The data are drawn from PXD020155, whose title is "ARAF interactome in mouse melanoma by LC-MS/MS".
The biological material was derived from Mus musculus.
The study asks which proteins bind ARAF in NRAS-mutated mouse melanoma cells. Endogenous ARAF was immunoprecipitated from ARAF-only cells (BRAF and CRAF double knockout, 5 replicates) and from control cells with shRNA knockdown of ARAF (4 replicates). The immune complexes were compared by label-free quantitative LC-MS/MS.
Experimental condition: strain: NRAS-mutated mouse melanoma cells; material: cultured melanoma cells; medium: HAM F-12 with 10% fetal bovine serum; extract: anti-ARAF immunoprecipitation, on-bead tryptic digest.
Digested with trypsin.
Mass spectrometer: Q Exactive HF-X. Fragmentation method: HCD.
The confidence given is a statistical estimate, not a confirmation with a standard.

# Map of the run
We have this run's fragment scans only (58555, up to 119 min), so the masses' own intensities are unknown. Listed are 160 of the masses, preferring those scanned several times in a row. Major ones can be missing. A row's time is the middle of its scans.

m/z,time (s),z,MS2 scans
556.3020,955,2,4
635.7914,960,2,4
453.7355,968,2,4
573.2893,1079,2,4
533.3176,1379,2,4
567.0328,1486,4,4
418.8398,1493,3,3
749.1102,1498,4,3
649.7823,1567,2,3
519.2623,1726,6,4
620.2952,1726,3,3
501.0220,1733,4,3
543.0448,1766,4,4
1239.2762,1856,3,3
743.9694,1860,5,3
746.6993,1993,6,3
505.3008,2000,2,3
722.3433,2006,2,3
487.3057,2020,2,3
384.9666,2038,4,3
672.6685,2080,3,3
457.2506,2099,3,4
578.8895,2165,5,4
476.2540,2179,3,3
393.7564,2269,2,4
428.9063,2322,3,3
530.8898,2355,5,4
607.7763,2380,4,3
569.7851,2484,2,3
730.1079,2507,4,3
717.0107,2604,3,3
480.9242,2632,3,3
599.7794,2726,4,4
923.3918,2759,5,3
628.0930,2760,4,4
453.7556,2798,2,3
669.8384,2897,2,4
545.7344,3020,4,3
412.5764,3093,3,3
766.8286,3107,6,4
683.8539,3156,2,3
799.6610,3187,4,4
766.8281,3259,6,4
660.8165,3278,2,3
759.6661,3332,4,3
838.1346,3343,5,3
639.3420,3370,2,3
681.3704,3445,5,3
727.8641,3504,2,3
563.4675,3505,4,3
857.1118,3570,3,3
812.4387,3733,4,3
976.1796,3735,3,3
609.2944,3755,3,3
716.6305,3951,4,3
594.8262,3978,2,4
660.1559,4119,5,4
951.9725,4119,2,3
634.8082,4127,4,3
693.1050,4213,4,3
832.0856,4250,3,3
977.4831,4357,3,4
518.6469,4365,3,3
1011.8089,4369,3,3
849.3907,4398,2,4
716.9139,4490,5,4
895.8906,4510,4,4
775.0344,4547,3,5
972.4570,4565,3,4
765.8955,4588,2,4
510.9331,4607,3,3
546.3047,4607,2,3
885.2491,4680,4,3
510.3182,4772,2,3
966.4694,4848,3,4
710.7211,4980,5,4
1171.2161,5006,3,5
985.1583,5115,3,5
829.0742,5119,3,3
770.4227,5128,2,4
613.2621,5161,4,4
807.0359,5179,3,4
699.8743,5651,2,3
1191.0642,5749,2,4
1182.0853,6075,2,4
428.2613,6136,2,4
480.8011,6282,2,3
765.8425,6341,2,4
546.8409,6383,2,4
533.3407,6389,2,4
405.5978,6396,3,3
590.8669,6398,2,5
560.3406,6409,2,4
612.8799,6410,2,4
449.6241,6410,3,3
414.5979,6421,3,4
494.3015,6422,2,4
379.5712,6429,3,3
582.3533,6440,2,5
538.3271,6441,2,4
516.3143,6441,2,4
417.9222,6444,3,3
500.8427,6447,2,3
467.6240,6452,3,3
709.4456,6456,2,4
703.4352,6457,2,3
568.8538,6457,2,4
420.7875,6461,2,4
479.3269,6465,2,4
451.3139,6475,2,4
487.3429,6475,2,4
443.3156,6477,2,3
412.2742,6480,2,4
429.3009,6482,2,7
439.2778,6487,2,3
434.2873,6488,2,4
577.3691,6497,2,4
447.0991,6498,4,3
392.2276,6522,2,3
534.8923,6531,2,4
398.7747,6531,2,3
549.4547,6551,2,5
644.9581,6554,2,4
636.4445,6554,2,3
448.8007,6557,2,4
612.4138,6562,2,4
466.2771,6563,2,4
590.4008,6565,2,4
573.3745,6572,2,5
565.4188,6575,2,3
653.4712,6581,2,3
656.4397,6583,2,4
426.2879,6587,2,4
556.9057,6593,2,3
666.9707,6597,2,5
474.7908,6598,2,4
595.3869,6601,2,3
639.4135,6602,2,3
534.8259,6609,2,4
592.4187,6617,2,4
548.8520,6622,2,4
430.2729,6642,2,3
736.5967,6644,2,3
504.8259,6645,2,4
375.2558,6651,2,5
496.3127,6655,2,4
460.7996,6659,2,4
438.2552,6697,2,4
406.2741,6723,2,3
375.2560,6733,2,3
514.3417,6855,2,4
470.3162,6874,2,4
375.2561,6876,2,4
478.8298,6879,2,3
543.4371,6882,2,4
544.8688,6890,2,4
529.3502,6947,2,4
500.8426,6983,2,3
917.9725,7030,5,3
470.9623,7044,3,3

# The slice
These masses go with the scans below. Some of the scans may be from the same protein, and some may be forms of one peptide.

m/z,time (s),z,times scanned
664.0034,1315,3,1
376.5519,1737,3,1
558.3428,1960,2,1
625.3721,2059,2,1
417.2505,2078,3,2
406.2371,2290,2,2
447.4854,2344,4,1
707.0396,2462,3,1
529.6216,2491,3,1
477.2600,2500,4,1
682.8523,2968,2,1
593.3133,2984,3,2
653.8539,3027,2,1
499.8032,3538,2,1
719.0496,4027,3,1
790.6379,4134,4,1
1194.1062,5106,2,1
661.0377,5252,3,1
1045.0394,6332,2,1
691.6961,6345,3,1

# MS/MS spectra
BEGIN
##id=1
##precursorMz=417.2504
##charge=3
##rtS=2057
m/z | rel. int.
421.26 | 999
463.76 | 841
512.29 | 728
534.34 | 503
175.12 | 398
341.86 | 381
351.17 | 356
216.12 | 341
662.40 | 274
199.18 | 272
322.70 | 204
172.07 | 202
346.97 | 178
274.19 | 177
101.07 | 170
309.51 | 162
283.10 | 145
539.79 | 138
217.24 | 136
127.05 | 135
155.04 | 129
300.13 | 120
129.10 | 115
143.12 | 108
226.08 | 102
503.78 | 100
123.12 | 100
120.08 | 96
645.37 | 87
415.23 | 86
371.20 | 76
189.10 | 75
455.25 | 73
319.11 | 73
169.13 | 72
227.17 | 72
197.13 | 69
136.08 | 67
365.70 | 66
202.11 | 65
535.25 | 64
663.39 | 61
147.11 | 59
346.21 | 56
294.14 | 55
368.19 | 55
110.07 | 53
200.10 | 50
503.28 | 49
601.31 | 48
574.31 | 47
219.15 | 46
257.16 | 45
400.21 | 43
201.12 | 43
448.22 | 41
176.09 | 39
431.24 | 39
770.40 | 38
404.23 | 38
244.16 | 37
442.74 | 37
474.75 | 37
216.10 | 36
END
Fragment ions:
175.12  y1
365.70  y7²⁺
415.23  y8²⁺
463.76  y9²⁺
309.51  y9³⁺
512.29  y10²⁺
341.86  y10³⁺
227.17  b2
455.25  y9-NH3²⁺
503.28  y10-H2O²⁺
503.78  y10-NH3²⁺
199.18  a2
216.10  int(GTG)
Best candidate: LLPPVGTGRSPR [90%]

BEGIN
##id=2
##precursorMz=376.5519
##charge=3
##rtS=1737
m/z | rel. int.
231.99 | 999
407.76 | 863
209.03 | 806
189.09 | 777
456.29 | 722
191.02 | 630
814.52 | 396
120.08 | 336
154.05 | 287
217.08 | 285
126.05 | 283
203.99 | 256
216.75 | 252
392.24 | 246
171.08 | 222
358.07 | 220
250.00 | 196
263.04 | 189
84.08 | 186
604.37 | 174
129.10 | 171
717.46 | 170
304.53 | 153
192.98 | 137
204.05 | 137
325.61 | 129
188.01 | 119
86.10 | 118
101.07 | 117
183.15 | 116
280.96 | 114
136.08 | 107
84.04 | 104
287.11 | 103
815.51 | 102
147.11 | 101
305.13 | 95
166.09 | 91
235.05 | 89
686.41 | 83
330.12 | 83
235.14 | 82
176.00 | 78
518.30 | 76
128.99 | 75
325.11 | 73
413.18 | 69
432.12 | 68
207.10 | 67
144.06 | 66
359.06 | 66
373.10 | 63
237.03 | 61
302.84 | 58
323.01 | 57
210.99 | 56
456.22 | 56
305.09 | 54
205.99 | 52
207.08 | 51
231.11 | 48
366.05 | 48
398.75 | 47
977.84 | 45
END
Fragment ions:
147.11  y1
604.37  y5
717.46  y6
814.52  y7
407.76  y7²⁺
456.29  y8²⁺
304.53  y8³⁺
217.08  b2
129.10  y1-H2O
398.75  y7-H2O²⁺
189.09  a2
84.04  E-H2O immonium
84.08  K-NH3 immonium
86.10  L/I immonium
Best candidate: SEPPLLRTSK [99%]

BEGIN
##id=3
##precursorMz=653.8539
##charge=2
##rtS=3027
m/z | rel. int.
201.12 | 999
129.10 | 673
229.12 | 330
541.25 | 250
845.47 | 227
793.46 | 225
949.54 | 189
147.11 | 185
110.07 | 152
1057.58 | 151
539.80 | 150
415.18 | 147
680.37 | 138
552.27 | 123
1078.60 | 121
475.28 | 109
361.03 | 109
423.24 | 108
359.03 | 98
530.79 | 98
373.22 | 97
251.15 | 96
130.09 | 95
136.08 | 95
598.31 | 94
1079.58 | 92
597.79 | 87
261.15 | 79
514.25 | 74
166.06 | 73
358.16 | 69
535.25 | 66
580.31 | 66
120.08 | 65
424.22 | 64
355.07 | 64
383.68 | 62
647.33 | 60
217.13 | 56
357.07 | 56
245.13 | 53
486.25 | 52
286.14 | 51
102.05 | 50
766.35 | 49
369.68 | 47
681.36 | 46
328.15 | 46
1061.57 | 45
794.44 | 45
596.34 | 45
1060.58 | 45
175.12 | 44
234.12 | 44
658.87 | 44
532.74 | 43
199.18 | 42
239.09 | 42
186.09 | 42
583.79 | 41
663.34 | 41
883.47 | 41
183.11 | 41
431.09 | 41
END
Fragment ions:
147.11  y1
261.15  y2
424.22  y3
552.27  y4
680.37  y5
793.46  y6
949.54  y8
475.28  y8²⁺
1078.60  y9
539.80  y9²⁺
596.34  y10²⁺
229.12  b2
358.16  b3
415.18  b4
514.25  b5
129.10  y1-H2O
130.09  y1-NH3
535.25  y4-NH3
663.34  y5-NH3
1060.58  y9-H2O
530.79  y9-H2O²⁺
201.12  a2
486.25  a5
286.14  int(EGV)
102.05  E immonium
136.08  Y immonium
1061.57  y9-H2O iso1
Best candidate: DIEGVIKQYNK [99%]

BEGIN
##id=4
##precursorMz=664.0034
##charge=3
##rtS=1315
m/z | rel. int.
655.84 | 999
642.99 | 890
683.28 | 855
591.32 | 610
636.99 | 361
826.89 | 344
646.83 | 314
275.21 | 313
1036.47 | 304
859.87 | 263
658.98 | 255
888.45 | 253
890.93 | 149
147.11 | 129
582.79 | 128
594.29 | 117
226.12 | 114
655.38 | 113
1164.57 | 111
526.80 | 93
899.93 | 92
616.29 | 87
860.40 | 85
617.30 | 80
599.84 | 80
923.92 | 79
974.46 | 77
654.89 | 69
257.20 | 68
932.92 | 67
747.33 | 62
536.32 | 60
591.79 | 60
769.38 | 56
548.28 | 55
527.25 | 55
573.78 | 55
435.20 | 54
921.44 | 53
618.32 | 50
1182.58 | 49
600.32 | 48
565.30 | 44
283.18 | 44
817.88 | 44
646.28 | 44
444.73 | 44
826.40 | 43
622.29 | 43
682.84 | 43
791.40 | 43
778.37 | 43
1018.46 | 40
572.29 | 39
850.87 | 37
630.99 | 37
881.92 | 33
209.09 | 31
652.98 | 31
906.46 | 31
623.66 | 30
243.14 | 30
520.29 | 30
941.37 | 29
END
Fragment ions:
791.40  y9
888.45  y10
444.73  y10²⁺
881.92  y18²⁺
646.28  b6
747.33  b7
860.40  b8
974.46  b9
1182.58  b11-NH3
591.79  b11-NH3²⁺
899.93  b19-NH3²⁺
Best candidate: RASSEDTLNKPGSASSGVAR [90%]

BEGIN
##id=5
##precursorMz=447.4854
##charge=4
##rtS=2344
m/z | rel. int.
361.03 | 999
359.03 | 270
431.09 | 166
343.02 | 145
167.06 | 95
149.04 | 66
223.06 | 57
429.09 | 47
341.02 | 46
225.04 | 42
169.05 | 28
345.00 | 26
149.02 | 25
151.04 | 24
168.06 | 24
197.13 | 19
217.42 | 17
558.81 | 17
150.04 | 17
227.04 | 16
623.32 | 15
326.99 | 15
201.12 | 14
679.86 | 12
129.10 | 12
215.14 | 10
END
Fragment ions:
558.81  y9²⁺
623.32  y10²⁺
679.86  y11²⁺
129.10  y1-H2O
215.14  a2
Best candidate: ELADLEEENRALKEK [60%] / something else [40%]

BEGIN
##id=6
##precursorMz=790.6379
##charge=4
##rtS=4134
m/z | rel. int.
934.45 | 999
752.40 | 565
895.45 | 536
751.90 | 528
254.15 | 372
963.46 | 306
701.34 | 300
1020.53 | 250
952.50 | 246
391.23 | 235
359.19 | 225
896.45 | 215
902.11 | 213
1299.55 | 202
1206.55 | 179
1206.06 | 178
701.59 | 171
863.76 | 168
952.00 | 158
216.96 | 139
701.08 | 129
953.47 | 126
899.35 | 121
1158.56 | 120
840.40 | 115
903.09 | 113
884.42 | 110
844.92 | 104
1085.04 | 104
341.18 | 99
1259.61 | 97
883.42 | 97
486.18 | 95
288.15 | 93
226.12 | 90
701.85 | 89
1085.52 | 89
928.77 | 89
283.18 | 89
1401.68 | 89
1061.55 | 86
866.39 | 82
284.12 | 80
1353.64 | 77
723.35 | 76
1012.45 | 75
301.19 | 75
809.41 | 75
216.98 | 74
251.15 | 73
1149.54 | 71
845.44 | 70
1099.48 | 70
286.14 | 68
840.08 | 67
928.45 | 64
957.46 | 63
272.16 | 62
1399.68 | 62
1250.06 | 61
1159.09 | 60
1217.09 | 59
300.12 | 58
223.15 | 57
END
Fragment ions:
391.23  y3
1061.55  y10
751.90  y14²⁺
809.41  y15²⁺
844.92  y16²⁺
895.45  y17²⁺
952.00  y18²⁺
1020.53  y19²⁺
1085.04  y20²⁺
1259.61  y23²⁺
840.08  y23³⁺
863.76  y24³⁺
902.11  y25³⁺
934.45  y26³⁺
963.46  y27³⁺
272.16  b3
359.19  b4
254.15  b3-H2O
341.18  b4-H2O
223.15  int(HI-CO)
251.15  int(HI)
284.12  int(PDA)
286.14  int(TPS)
288.15  int(SLS)
300.12  int(SPD)
486.18  int(PDASD)
752.40  y14²⁺ iso1
840.40  y23³⁺ iso1
952.50  y18²⁺ iso1
Best candidate: ASLSPDASDFEHITADTPSRPLSATSNPFK [90%]

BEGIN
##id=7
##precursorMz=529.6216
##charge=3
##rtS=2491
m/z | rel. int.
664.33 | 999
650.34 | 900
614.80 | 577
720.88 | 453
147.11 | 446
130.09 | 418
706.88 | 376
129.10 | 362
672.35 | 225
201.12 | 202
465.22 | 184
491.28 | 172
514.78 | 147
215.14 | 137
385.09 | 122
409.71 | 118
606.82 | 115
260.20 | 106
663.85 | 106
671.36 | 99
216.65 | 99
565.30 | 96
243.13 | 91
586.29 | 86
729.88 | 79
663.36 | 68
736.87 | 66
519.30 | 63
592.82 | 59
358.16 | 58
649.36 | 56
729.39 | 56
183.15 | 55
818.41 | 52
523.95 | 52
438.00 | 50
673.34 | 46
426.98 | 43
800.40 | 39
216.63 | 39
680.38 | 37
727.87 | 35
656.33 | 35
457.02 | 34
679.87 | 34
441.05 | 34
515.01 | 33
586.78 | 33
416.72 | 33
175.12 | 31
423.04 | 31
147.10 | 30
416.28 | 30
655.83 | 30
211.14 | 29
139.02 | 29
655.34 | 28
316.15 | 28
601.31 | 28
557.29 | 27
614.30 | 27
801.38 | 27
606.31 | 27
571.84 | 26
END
Fragment ions:
147.11  y1
260.20  y2
416.28  y4
571.84  y10²⁺
679.87  y12²⁺
491.28  y13³⁺
316.15  b3
465.22  b8²⁺
586.29  b10²⁺
614.80  b11²⁺
664.33  b12²⁺
720.88  b13²⁺
129.10  y1-H2O
130.09  y1-NH3
671.36  y12-NH3²⁺
655.83  b12-NH3²⁺
201.12  a2
523.95  prec-NH3³⁺
215.14  int(IE-CO)
243.13  int(IE)
358.16  int(DIE)
656.33  b12-NH3²⁺ iso1
680.38  y12²⁺ iso1
Best candidate: DISERGRDIEGVIK [99%]

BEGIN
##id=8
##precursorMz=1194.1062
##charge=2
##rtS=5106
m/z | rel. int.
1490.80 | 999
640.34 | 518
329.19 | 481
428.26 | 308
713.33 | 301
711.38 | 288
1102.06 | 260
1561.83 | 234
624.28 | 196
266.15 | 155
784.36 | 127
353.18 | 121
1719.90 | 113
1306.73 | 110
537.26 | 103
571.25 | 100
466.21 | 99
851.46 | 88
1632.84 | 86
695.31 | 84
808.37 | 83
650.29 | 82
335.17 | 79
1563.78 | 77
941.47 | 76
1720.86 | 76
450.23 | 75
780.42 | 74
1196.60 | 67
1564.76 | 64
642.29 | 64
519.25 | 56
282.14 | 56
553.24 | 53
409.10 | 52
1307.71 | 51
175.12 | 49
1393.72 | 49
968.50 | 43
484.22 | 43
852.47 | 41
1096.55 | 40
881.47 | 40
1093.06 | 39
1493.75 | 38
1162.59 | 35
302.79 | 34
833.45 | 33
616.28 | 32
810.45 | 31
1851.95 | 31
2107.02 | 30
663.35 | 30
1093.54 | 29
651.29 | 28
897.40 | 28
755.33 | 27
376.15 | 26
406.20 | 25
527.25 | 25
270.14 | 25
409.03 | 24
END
Fragment ions:
175.12  y1
329.19  y3
428.26  y4
640.34  y6
711.38  y7
810.45  y8
881.47  y9
968.50  y10
1096.55  y11
1306.73  y13
1393.72  y14
1490.80  y15
1561.83  y16
1632.84  y17
1719.90  y18
1102.06  y23²⁺
282.14  b3
450.23  b5
537.26  b6
755.33  b8
897.40  b10
851.46  y18-H2O²⁺
1093.06  y23-H2O²⁺
1093.54  y23-NH3²⁺
519.25  b6-H2O
650.29  b7-H2O
808.37  b9-H2O
266.15  int(APP)
484.22  int(PPASM)
571.25  int(PPASMS)
Best candidate: (+42.01)-AAPPASMSAAPSPLQSAVAPDVPGR [99%]

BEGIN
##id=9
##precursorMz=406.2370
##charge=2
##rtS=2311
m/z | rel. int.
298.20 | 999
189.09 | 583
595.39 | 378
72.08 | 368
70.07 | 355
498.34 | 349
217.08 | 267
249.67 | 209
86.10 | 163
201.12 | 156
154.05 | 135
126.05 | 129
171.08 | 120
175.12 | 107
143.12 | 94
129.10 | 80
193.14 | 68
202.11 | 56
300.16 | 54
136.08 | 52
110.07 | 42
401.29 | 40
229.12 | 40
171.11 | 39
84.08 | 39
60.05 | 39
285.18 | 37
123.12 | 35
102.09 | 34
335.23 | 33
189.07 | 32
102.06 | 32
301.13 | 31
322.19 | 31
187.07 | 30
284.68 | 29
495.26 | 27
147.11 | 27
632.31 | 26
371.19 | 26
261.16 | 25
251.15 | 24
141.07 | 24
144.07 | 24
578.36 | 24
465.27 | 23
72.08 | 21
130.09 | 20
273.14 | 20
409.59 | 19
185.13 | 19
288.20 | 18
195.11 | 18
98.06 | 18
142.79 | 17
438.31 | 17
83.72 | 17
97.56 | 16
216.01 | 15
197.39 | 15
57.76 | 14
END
Compared with scan 2, the neutral mass is about 316.17 Da lighter. Recurring here: that scan's b2. Shifted by that mass, divided by the ion's charge: scan 2's y5 to 288.20 (y2 here), y6 to 401.29 (y3 here), y7 to 498.34 (y4 here), y7²⁺ to 249.67 (y4²⁺ here), y8²⁺ to 298.20 (y5²⁺ here).
Fragment ions:
175.12  y1
288.20  y2
401.29  y3
498.34  y4
249.67  y4²⁺
595.39  y5
298.20  y5²⁺
217.08  b2
578.36  y5-NH3
60.05  a1
189.09  a2
195.11  int(PP)
70.07  P immonium
86.10  L/I immonium
102.06  E immonium
Best candidate: SEPPLLR [99%]

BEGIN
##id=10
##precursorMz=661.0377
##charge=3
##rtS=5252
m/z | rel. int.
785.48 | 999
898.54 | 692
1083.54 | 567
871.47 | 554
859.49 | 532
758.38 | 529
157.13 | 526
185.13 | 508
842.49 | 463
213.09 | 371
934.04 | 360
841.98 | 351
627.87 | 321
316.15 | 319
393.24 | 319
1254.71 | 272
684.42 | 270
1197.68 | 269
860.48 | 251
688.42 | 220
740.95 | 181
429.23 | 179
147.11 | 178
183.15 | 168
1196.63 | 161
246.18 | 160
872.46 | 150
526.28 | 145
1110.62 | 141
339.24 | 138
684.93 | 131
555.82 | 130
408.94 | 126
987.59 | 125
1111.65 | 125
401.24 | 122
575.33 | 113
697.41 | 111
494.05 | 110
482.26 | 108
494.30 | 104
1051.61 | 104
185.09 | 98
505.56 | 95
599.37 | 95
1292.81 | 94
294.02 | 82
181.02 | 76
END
Fragment ions:
147.11  y1
575.33  y5
688.42  y6
785.48  y7
393.24  y7²⁺
1110.62  y10
555.82  y10²⁺
758.38  b7
871.47  b8
1083.54  b10
1196.63  b11
859.49  y15-H2O²⁺
316.15  int(LSD)
526.28  int(PLSDL)
Best candidate: GTSQRLDLPDLPLSDLLK [90%]

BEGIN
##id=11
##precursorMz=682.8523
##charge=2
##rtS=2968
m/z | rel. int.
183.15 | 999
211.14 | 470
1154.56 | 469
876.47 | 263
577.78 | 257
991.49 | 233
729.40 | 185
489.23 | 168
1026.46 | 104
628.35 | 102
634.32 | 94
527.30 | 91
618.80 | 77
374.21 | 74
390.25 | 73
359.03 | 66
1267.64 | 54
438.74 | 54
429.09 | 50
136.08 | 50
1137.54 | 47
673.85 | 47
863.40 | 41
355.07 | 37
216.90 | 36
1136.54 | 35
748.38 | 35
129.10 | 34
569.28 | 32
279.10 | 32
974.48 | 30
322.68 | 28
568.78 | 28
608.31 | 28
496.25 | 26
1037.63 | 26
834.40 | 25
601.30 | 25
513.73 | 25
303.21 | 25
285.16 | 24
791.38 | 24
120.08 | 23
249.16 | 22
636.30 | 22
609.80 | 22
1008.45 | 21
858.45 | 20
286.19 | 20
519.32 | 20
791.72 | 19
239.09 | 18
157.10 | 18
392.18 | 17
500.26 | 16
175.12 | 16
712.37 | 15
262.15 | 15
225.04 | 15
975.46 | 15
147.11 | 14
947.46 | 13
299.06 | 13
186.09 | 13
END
Fragment ions:
147.11  y1
303.21  y2
390.25  y3
527.30  y4
628.35  y5
729.40  y6
876.47  y7
438.74  y7²⁺
991.49  y8
496.25  y8²⁺
1154.56  y9
577.78  y9²⁺
1267.64  y10
634.32  y10²⁺
211.14  b2
374.21  b3
489.23  b4
636.30  b5
975.46  b8
609.80  b10²⁺
129.10  y1-H2O
286.19  y2-NH3
712.37  y6-NH3
974.48  y8-NH3
1136.54  y9-H2O
1137.54  y9-NH3
568.78  y9-H2O²⁺
569.28  y9-NH3²⁺
183.15  a2
608.31  a5
947.46  a8
673.85  prec-H2O²⁺
279.10  int(YD)
392.18  int(IYD)
120.08  F immonium
136.08  Y immonium
Best candidate: PIYDFTTHSRK [99%]

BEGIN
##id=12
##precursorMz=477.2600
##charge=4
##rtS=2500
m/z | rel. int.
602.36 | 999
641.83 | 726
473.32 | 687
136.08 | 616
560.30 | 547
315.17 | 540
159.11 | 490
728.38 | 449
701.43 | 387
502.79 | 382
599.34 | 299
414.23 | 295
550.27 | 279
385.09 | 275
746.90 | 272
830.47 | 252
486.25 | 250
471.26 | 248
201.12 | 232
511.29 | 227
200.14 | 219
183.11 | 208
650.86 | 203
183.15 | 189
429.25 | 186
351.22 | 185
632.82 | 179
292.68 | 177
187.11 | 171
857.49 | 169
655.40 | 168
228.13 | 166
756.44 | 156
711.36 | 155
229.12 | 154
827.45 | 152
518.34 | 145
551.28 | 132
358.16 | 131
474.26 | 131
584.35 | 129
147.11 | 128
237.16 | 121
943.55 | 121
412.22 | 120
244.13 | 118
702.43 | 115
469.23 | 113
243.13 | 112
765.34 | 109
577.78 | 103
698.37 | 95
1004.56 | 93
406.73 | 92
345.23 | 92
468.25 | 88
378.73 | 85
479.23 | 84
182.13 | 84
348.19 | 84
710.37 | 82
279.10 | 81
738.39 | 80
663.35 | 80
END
Fragment ions:
147.11  y1
518.34  y4
655.40  y5
756.44  y6
378.73  y6²⁺
857.49  y7
429.25  y7²⁺
1004.56  y8
502.79  y8²⁺
560.30  y9²⁺
641.83  y10²⁺
698.37  y11²⁺
746.90  y12²⁺
187.11  b2
315.17  b3
414.23  b4
511.29  b5
632.82  y10-H2O²⁺
738.39  y12-NH3²⁺
159.11  a2
200.14  int(VQ-CO)
228.13  int(VQ)
279.10  int(YD)
136.08  Y immonium
Best candidate: SVQVPIYDFTTHSRKK [99%]
Probably co-isolated: KDLEIEVEGLRK [z=3] - b2 244.13, y4 473.32, b4 486.25, b5 599.34, y5 602.36, y6 701.43, b6 728.38, b7 827.45, y7 830.47, y8 943.55

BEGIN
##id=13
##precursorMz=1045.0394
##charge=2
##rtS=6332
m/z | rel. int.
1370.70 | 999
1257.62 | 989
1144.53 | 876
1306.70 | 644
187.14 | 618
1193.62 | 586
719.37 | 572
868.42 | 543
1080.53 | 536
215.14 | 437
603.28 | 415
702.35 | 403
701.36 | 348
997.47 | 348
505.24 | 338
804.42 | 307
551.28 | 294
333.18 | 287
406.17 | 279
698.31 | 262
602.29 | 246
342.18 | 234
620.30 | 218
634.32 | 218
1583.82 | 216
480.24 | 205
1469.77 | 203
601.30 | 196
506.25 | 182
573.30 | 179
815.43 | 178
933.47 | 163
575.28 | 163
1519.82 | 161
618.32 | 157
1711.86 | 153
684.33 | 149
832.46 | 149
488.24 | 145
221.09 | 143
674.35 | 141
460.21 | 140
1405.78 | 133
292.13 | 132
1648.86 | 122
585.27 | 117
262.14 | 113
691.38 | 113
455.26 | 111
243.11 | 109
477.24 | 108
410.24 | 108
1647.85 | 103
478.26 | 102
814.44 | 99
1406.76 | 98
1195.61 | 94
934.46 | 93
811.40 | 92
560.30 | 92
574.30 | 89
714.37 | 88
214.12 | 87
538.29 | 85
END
Fragment ions:
262.14  y2
333.18  y3
480.24  y4
551.28  y5
698.31  y6
811.40  y7
868.42  y8
997.47  y9
1144.53  y10
1257.62  y11
1370.70  y12
1469.77  y13
1583.82  y14
1711.86  y16
215.14  b2
506.25  b5
620.30  b6
719.37  b7
832.46  b8
634.32  y6-CH4SO
804.42  y8-CH4SO
933.47  y9-CH4SO
1080.53  y10-CH4SO
1193.62  y11-CH4SO
1306.70  y12-CH4SO
1405.78  y13-CH4SO
1519.82  y14-CH4SO
602.29  b6-H2O
603.28  b6-NH3
701.36  b7-H2O
702.35  b7-NH3
814.44  b8-H2O
815.43  b8-NH3
187.14  a2
691.38  a7
214.12  int(NV)
221.09  int(YG)
243.11  int(GAN)
292.13  int(YGA)
342.18  int(GANV)
406.17  int(YGAN)
Best candidate: TLYGANVIIFEGIM(+15.99)AFADK [99%]

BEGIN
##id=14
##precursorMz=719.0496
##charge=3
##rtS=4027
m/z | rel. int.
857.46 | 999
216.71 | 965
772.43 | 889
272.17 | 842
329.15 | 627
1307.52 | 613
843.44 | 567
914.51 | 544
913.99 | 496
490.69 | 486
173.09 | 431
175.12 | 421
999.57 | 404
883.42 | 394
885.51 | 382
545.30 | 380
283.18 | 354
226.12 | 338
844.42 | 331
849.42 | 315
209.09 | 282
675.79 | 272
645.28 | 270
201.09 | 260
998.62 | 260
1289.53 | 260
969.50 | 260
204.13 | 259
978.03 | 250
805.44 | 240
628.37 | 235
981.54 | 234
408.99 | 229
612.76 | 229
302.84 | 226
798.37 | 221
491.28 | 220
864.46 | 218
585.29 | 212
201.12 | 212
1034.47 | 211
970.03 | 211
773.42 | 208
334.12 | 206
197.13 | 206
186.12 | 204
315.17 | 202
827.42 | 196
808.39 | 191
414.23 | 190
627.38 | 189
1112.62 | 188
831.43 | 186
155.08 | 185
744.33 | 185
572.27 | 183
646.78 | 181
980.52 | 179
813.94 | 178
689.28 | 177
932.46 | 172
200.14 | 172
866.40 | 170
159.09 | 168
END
Fragment ions:
175.12  y1
545.30  y4
772.43  y6
885.51  y7
998.62  y8
628.37  y10²⁺
813.94  y13²⁺
857.46  y14²⁺
913.99  y15²⁺
978.03  y16²⁺
201.09  b2
329.15  b3
805.44  y13-NH3²⁺
969.50  y16-NH3²⁺
173.09  a2
Best candidate: AEQLSQENEKLINLLQER [99%]

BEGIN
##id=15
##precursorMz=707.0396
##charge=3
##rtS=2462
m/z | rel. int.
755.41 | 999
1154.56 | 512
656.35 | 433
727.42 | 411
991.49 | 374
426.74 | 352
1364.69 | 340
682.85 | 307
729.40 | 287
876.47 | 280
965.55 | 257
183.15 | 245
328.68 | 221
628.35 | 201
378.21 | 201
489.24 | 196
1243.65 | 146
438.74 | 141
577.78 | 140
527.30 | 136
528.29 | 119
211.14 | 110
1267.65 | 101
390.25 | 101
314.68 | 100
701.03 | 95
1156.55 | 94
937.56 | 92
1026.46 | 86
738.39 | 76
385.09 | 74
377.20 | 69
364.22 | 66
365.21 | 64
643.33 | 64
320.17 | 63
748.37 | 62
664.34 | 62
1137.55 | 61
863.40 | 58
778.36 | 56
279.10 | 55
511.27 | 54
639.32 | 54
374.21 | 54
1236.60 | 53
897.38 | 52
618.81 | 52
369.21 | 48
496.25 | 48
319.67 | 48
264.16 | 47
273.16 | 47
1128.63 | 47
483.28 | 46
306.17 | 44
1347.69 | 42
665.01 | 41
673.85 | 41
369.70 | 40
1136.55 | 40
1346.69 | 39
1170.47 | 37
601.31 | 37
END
Relative to scan 11, the neutral mass is about 754.41 Da heavier. The peaks in common include scan 11's y6, y7, y7²⁺, y8, y8²⁺, y9, y9²⁺ and y10. Moved by the same mass: scan 11's b2 to 965.55 (b9 here), b4 to 1243.65 (b11 here).
Fragment ions:
390.25  y3
527.30  y4
264.16  y4²⁺
628.35  y5
314.68  y5²⁺
729.40  y6
365.21  y6²⁺
876.47  y7
438.74  y7²⁺
991.49  y8
496.25  y8²⁺
1154.56  y9
577.78  y9²⁺
1267.65  y10
1364.69  y11
682.85  y11²⁺
528.29  b5
656.35  b6
328.68  b6²⁺
755.41  b7
378.21  b7²⁺
426.74  b8²⁺
965.55  b9
483.28  b9²⁺
1243.65  b11
306.17  y5-NH3²⁺
1136.55  y9-H2O
1346.69  y11-H2O
673.85  y11-H2O²⁺
511.27  b5-NH3
639.32  b6-NH3
319.67  b6-H2O²⁺
320.17  b6-NH3²⁺
738.39  b7-NH3
369.21  b7-H2O²⁺
369.70  b7-NH3²⁺
727.42  a7
937.56  a9
701.03  prec-H2O³⁺
183.15  int(PI-CO)
211.14  int(PI)
279.10  int(YD)
374.21  int(PIY)
489.24  int(PIYD)
1347.69  y11-H2O iso1
Best candidate: QGRSVQVPIYDFTTHSRK [99%]

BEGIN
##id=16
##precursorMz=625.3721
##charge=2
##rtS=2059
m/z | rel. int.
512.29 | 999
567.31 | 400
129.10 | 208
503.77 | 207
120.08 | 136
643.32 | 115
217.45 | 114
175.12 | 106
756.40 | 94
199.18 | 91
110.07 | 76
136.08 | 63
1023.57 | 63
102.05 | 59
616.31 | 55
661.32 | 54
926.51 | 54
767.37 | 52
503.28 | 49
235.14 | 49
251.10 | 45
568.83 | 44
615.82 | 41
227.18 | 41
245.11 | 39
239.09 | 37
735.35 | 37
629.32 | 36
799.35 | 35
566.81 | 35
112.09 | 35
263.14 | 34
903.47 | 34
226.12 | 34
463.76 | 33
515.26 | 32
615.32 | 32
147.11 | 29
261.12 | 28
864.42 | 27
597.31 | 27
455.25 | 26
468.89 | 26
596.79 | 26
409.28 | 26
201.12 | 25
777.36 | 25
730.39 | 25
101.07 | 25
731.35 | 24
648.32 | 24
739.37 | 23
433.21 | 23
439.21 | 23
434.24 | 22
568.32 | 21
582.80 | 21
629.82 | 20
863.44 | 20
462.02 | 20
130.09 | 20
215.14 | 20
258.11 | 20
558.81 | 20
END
Same neutral mass as scan 1, at another charge and at about the same time. The peaks in common include that scan's b2, y1, y9²⁺ and y10²⁺.
Fragment ions:
175.12  y1
730.39  y7
926.51  y9
463.76  y9²⁺
1023.57  y10
512.29  y10²⁺
568.83  y11²⁺
227.18  b2
455.25  y9-NH3²⁺
503.28  y10-H2O²⁺
503.77  y10-NH3²⁺
199.18  a2
568.32  int(PVGTGR)
112.09  R-NH3 immonium
Best candidate: LLPPVGTGRSPR [90%]

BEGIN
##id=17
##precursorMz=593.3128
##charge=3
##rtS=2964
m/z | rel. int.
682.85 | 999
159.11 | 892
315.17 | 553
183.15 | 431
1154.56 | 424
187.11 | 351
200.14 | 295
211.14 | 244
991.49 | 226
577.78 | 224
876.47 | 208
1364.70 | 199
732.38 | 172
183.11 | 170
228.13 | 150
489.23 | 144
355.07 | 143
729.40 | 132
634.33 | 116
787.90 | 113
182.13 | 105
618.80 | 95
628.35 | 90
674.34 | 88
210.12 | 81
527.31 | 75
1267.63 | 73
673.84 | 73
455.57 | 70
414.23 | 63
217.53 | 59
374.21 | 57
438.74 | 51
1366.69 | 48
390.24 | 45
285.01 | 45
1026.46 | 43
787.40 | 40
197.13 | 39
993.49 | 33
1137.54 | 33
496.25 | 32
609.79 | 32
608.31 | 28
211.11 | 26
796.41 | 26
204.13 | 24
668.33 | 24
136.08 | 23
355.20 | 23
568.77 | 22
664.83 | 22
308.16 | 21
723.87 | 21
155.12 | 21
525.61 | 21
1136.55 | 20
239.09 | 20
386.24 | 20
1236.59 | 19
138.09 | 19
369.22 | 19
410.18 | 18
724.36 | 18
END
Relative to scan 12, this peptide measures about 128.09 Da lighter. The peaks in common include that scan's b2, b3 and b4. Moved by the same mass: scan 12's y4 to 390.24 (y3 here), y5 to 527.31 (y4 here), y6 to 628.35 (y5 here), y7 to 729.40 (y6 here), y8 to 876.47 (y7 here).
Fragment ions:
390.24  y3
527.31  y4
628.35  y5
729.40  y6
876.47  y7
438.74  y7²⁺
991.49  y8
496.25  y8²⁺
1154.56  y9
577.78  y9²⁺
634.33  y10²⁺
1364.70  y11
682.85  y11²⁺
732.38  y12²⁺
796.41  y13²⁺
187.11  b2
315.17  b3
414.23  b4
1136.55  y9-H2O
1137.54  y9-NH3
568.77  y9-H2O²⁺
673.84  y11-H2O²⁺
674.34  y11-NH3²⁺
723.87  y12-NH3²⁺
787.40  y13-H2O²⁺
787.90  y13-NH3²⁺
159.11  a2
386.24  a4
183.15  int(PI-CO)
197.13  int(VP)
200.14  int(VQ-CO)
211.14  int(PI)
228.13  int(VQ)
374.21  int(PIY)
489.23  int(PIYD)
136.08  Y immonium
Best candidate: SVQVPIYDFTTHSRK [99%]

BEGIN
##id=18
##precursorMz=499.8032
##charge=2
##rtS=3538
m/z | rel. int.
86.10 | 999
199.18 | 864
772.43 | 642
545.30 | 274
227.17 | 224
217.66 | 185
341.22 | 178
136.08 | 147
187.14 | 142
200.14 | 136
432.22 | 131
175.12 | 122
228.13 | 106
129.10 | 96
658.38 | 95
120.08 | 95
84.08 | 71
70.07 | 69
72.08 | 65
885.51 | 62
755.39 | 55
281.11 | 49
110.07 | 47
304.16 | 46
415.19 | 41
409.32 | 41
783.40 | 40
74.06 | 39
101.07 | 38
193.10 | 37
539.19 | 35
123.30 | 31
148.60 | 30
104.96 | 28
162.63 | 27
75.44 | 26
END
Against scan 14, this peptide measures about 1156.54 Da lighter. The peaks in common include scan 14's y1, y4, y6 and y7.
Fragment ions:
175.12  y1
304.16  y2
432.22  y3
545.30  y4
658.38  y5
772.43  y6
885.51  y7
227.17  b2
341.22  b3
415.19  y3-NH3
199.18  a2
200.14  int(IN-CO)
228.13  int(IN)
86.10  L/I immonium
101.07  Q immonium
Best candidate: LINLLQER [99%]

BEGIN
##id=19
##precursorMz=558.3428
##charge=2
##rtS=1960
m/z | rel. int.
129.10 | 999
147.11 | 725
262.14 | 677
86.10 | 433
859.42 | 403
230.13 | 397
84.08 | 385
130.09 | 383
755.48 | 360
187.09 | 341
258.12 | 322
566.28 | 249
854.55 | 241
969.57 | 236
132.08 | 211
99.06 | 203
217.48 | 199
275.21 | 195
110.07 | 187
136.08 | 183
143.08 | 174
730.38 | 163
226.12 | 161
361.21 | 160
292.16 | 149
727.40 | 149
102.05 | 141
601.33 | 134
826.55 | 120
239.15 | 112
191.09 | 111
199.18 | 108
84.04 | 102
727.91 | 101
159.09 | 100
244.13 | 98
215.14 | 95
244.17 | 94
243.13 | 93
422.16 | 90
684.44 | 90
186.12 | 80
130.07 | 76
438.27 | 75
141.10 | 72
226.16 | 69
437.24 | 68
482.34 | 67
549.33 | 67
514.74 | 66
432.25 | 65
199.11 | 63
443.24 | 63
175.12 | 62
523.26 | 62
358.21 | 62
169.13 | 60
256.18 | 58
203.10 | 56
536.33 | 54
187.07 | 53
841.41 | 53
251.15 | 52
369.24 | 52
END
Fragment ions:
147.11  y1
262.14  y2
361.21  y3
432.25  y4
256.18  b2
482.34  b4
684.44  b6
755.48  b7
854.55  b8
969.57  b9
129.10  y1-H2O
130.09  y1-NH3
244.13  y2-H2O
239.15  b2-NH3
369.24  b7-H2O²⁺
826.55  a8
549.33  prec-H2O²⁺
84.08  K-NH3 immonium
86.10  L/I immonium
Best candidate: VRIITTAVDK [99%]

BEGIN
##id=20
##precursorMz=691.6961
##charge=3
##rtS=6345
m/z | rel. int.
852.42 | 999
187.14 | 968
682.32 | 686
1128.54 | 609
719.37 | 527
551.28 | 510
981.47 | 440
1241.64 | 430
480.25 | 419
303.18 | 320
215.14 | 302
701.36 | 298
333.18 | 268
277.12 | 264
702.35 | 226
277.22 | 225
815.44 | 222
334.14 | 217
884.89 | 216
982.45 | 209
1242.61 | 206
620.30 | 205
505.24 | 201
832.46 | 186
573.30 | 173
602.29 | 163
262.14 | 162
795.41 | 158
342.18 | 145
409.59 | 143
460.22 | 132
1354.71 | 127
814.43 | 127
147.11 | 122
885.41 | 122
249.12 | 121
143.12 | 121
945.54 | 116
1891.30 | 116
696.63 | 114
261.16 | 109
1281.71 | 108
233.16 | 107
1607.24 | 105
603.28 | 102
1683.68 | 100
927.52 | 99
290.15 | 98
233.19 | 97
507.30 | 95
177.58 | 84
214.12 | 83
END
Against scan 13, this peptide measures about 16.00 Da lighter. The peaks in common include that scan's b2, b6, b7, b8, y2, y3, y4 and y5. Shifted by that mass: scan 13's y6 to 682.32, y7 to 795.41, y8 to 852.42, y9 to 981.47, y10 to 1128.54.
Fragment ions:
147.11  y1
262.14  y2
333.18  y3
480.25  y4
551.28  y5
682.32  y6
795.41  y7
852.42  y8
981.47  y9
1128.54  y10
1241.64  y11
1354.71  y12
215.14  b2
620.30  b6
719.37  b7
832.46  b8
945.54  b9
602.29  b6-H2O
603.28  b6-NH3
701.36  b7-H2O
702.35  b7-NH3
814.43  b8-H2O
815.44  b8-NH3
927.52  b9-H2O
187.14  a2
214.12  int(NV)
233.16  int(IF-CO)
249.12  int(FE-CO)
261.16  int(IF)
277.12  int(FE)
290.15  int(AFA)
334.14  int(FEG)
342.18  int(GANV)
Best candidate: TLYGANVIIFEGIMAFADK [99%]

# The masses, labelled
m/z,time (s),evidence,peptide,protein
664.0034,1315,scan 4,RASSEDTLNKPGSASSGVAR,Specc1
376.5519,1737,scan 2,SEPPLLRTSK,Uckl1
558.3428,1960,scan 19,VRIITTAVDK,Uckl1
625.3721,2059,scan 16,LLPPVGTGRSPR,Uckl1
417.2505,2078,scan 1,LLPPVGTGRSPR,Uckl1
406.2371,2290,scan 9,SEPPLLR,Uckl1
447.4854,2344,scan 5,ELADLEEENRALKEK (uncertain),"Specc1, if the peptide is right"
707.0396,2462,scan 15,QGRSVQVPIYDFTTHSRK,Uckl1
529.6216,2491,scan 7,DISERGRDIEGVIK,Uckl1
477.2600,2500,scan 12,SVQVPIYDFTTHSRKK,Uckl1
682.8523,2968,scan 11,PIYDFTTHSRK,Uckl1
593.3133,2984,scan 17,SVQVPIYDFTTHSRK,Uckl1
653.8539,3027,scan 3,DIEGVIKQYNK,Uckl1
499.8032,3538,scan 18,LINLLQER,Specc1
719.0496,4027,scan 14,AEQLSQENEKLINLLQER,Specc1
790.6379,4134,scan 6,ASLSPDASDFEHITADTPSRPLSATSNPFK,Specc1
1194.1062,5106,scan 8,(+42.01)-AAPPASMSAAPSPLQSAVAPDVPGR,Uckl1
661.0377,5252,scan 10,GTSQRLDLPDLPLSDLLK,Specc1
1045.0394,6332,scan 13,TLYGANVIIFEGIM(+15.99)AFADK,Uckl1
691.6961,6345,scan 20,TLYGANVIIFEGIMAFADK,Uckl1

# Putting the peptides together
- Scans 1, 2, 3, 7, 8, 9, 11, 12, 13, 15, 16, 17, 19 and 20: 12 peptides of Uridine-cytidine kinase-like 1 (Uckl1, Q91YL3). These scans cover residues 2-26, 47-58, 67-76, 174-192, 196-214, 241-258 and 501-510 of its 548 residues.
- Scans 4, 6, 10, 14 and 18: 5 peptides of Cytospin-B (Specc1, Q5SXY1). These scans cover residues 52-71, 321-350, 432-449 and 880-897 of its 1067 residues. Scan 5 may belong here too.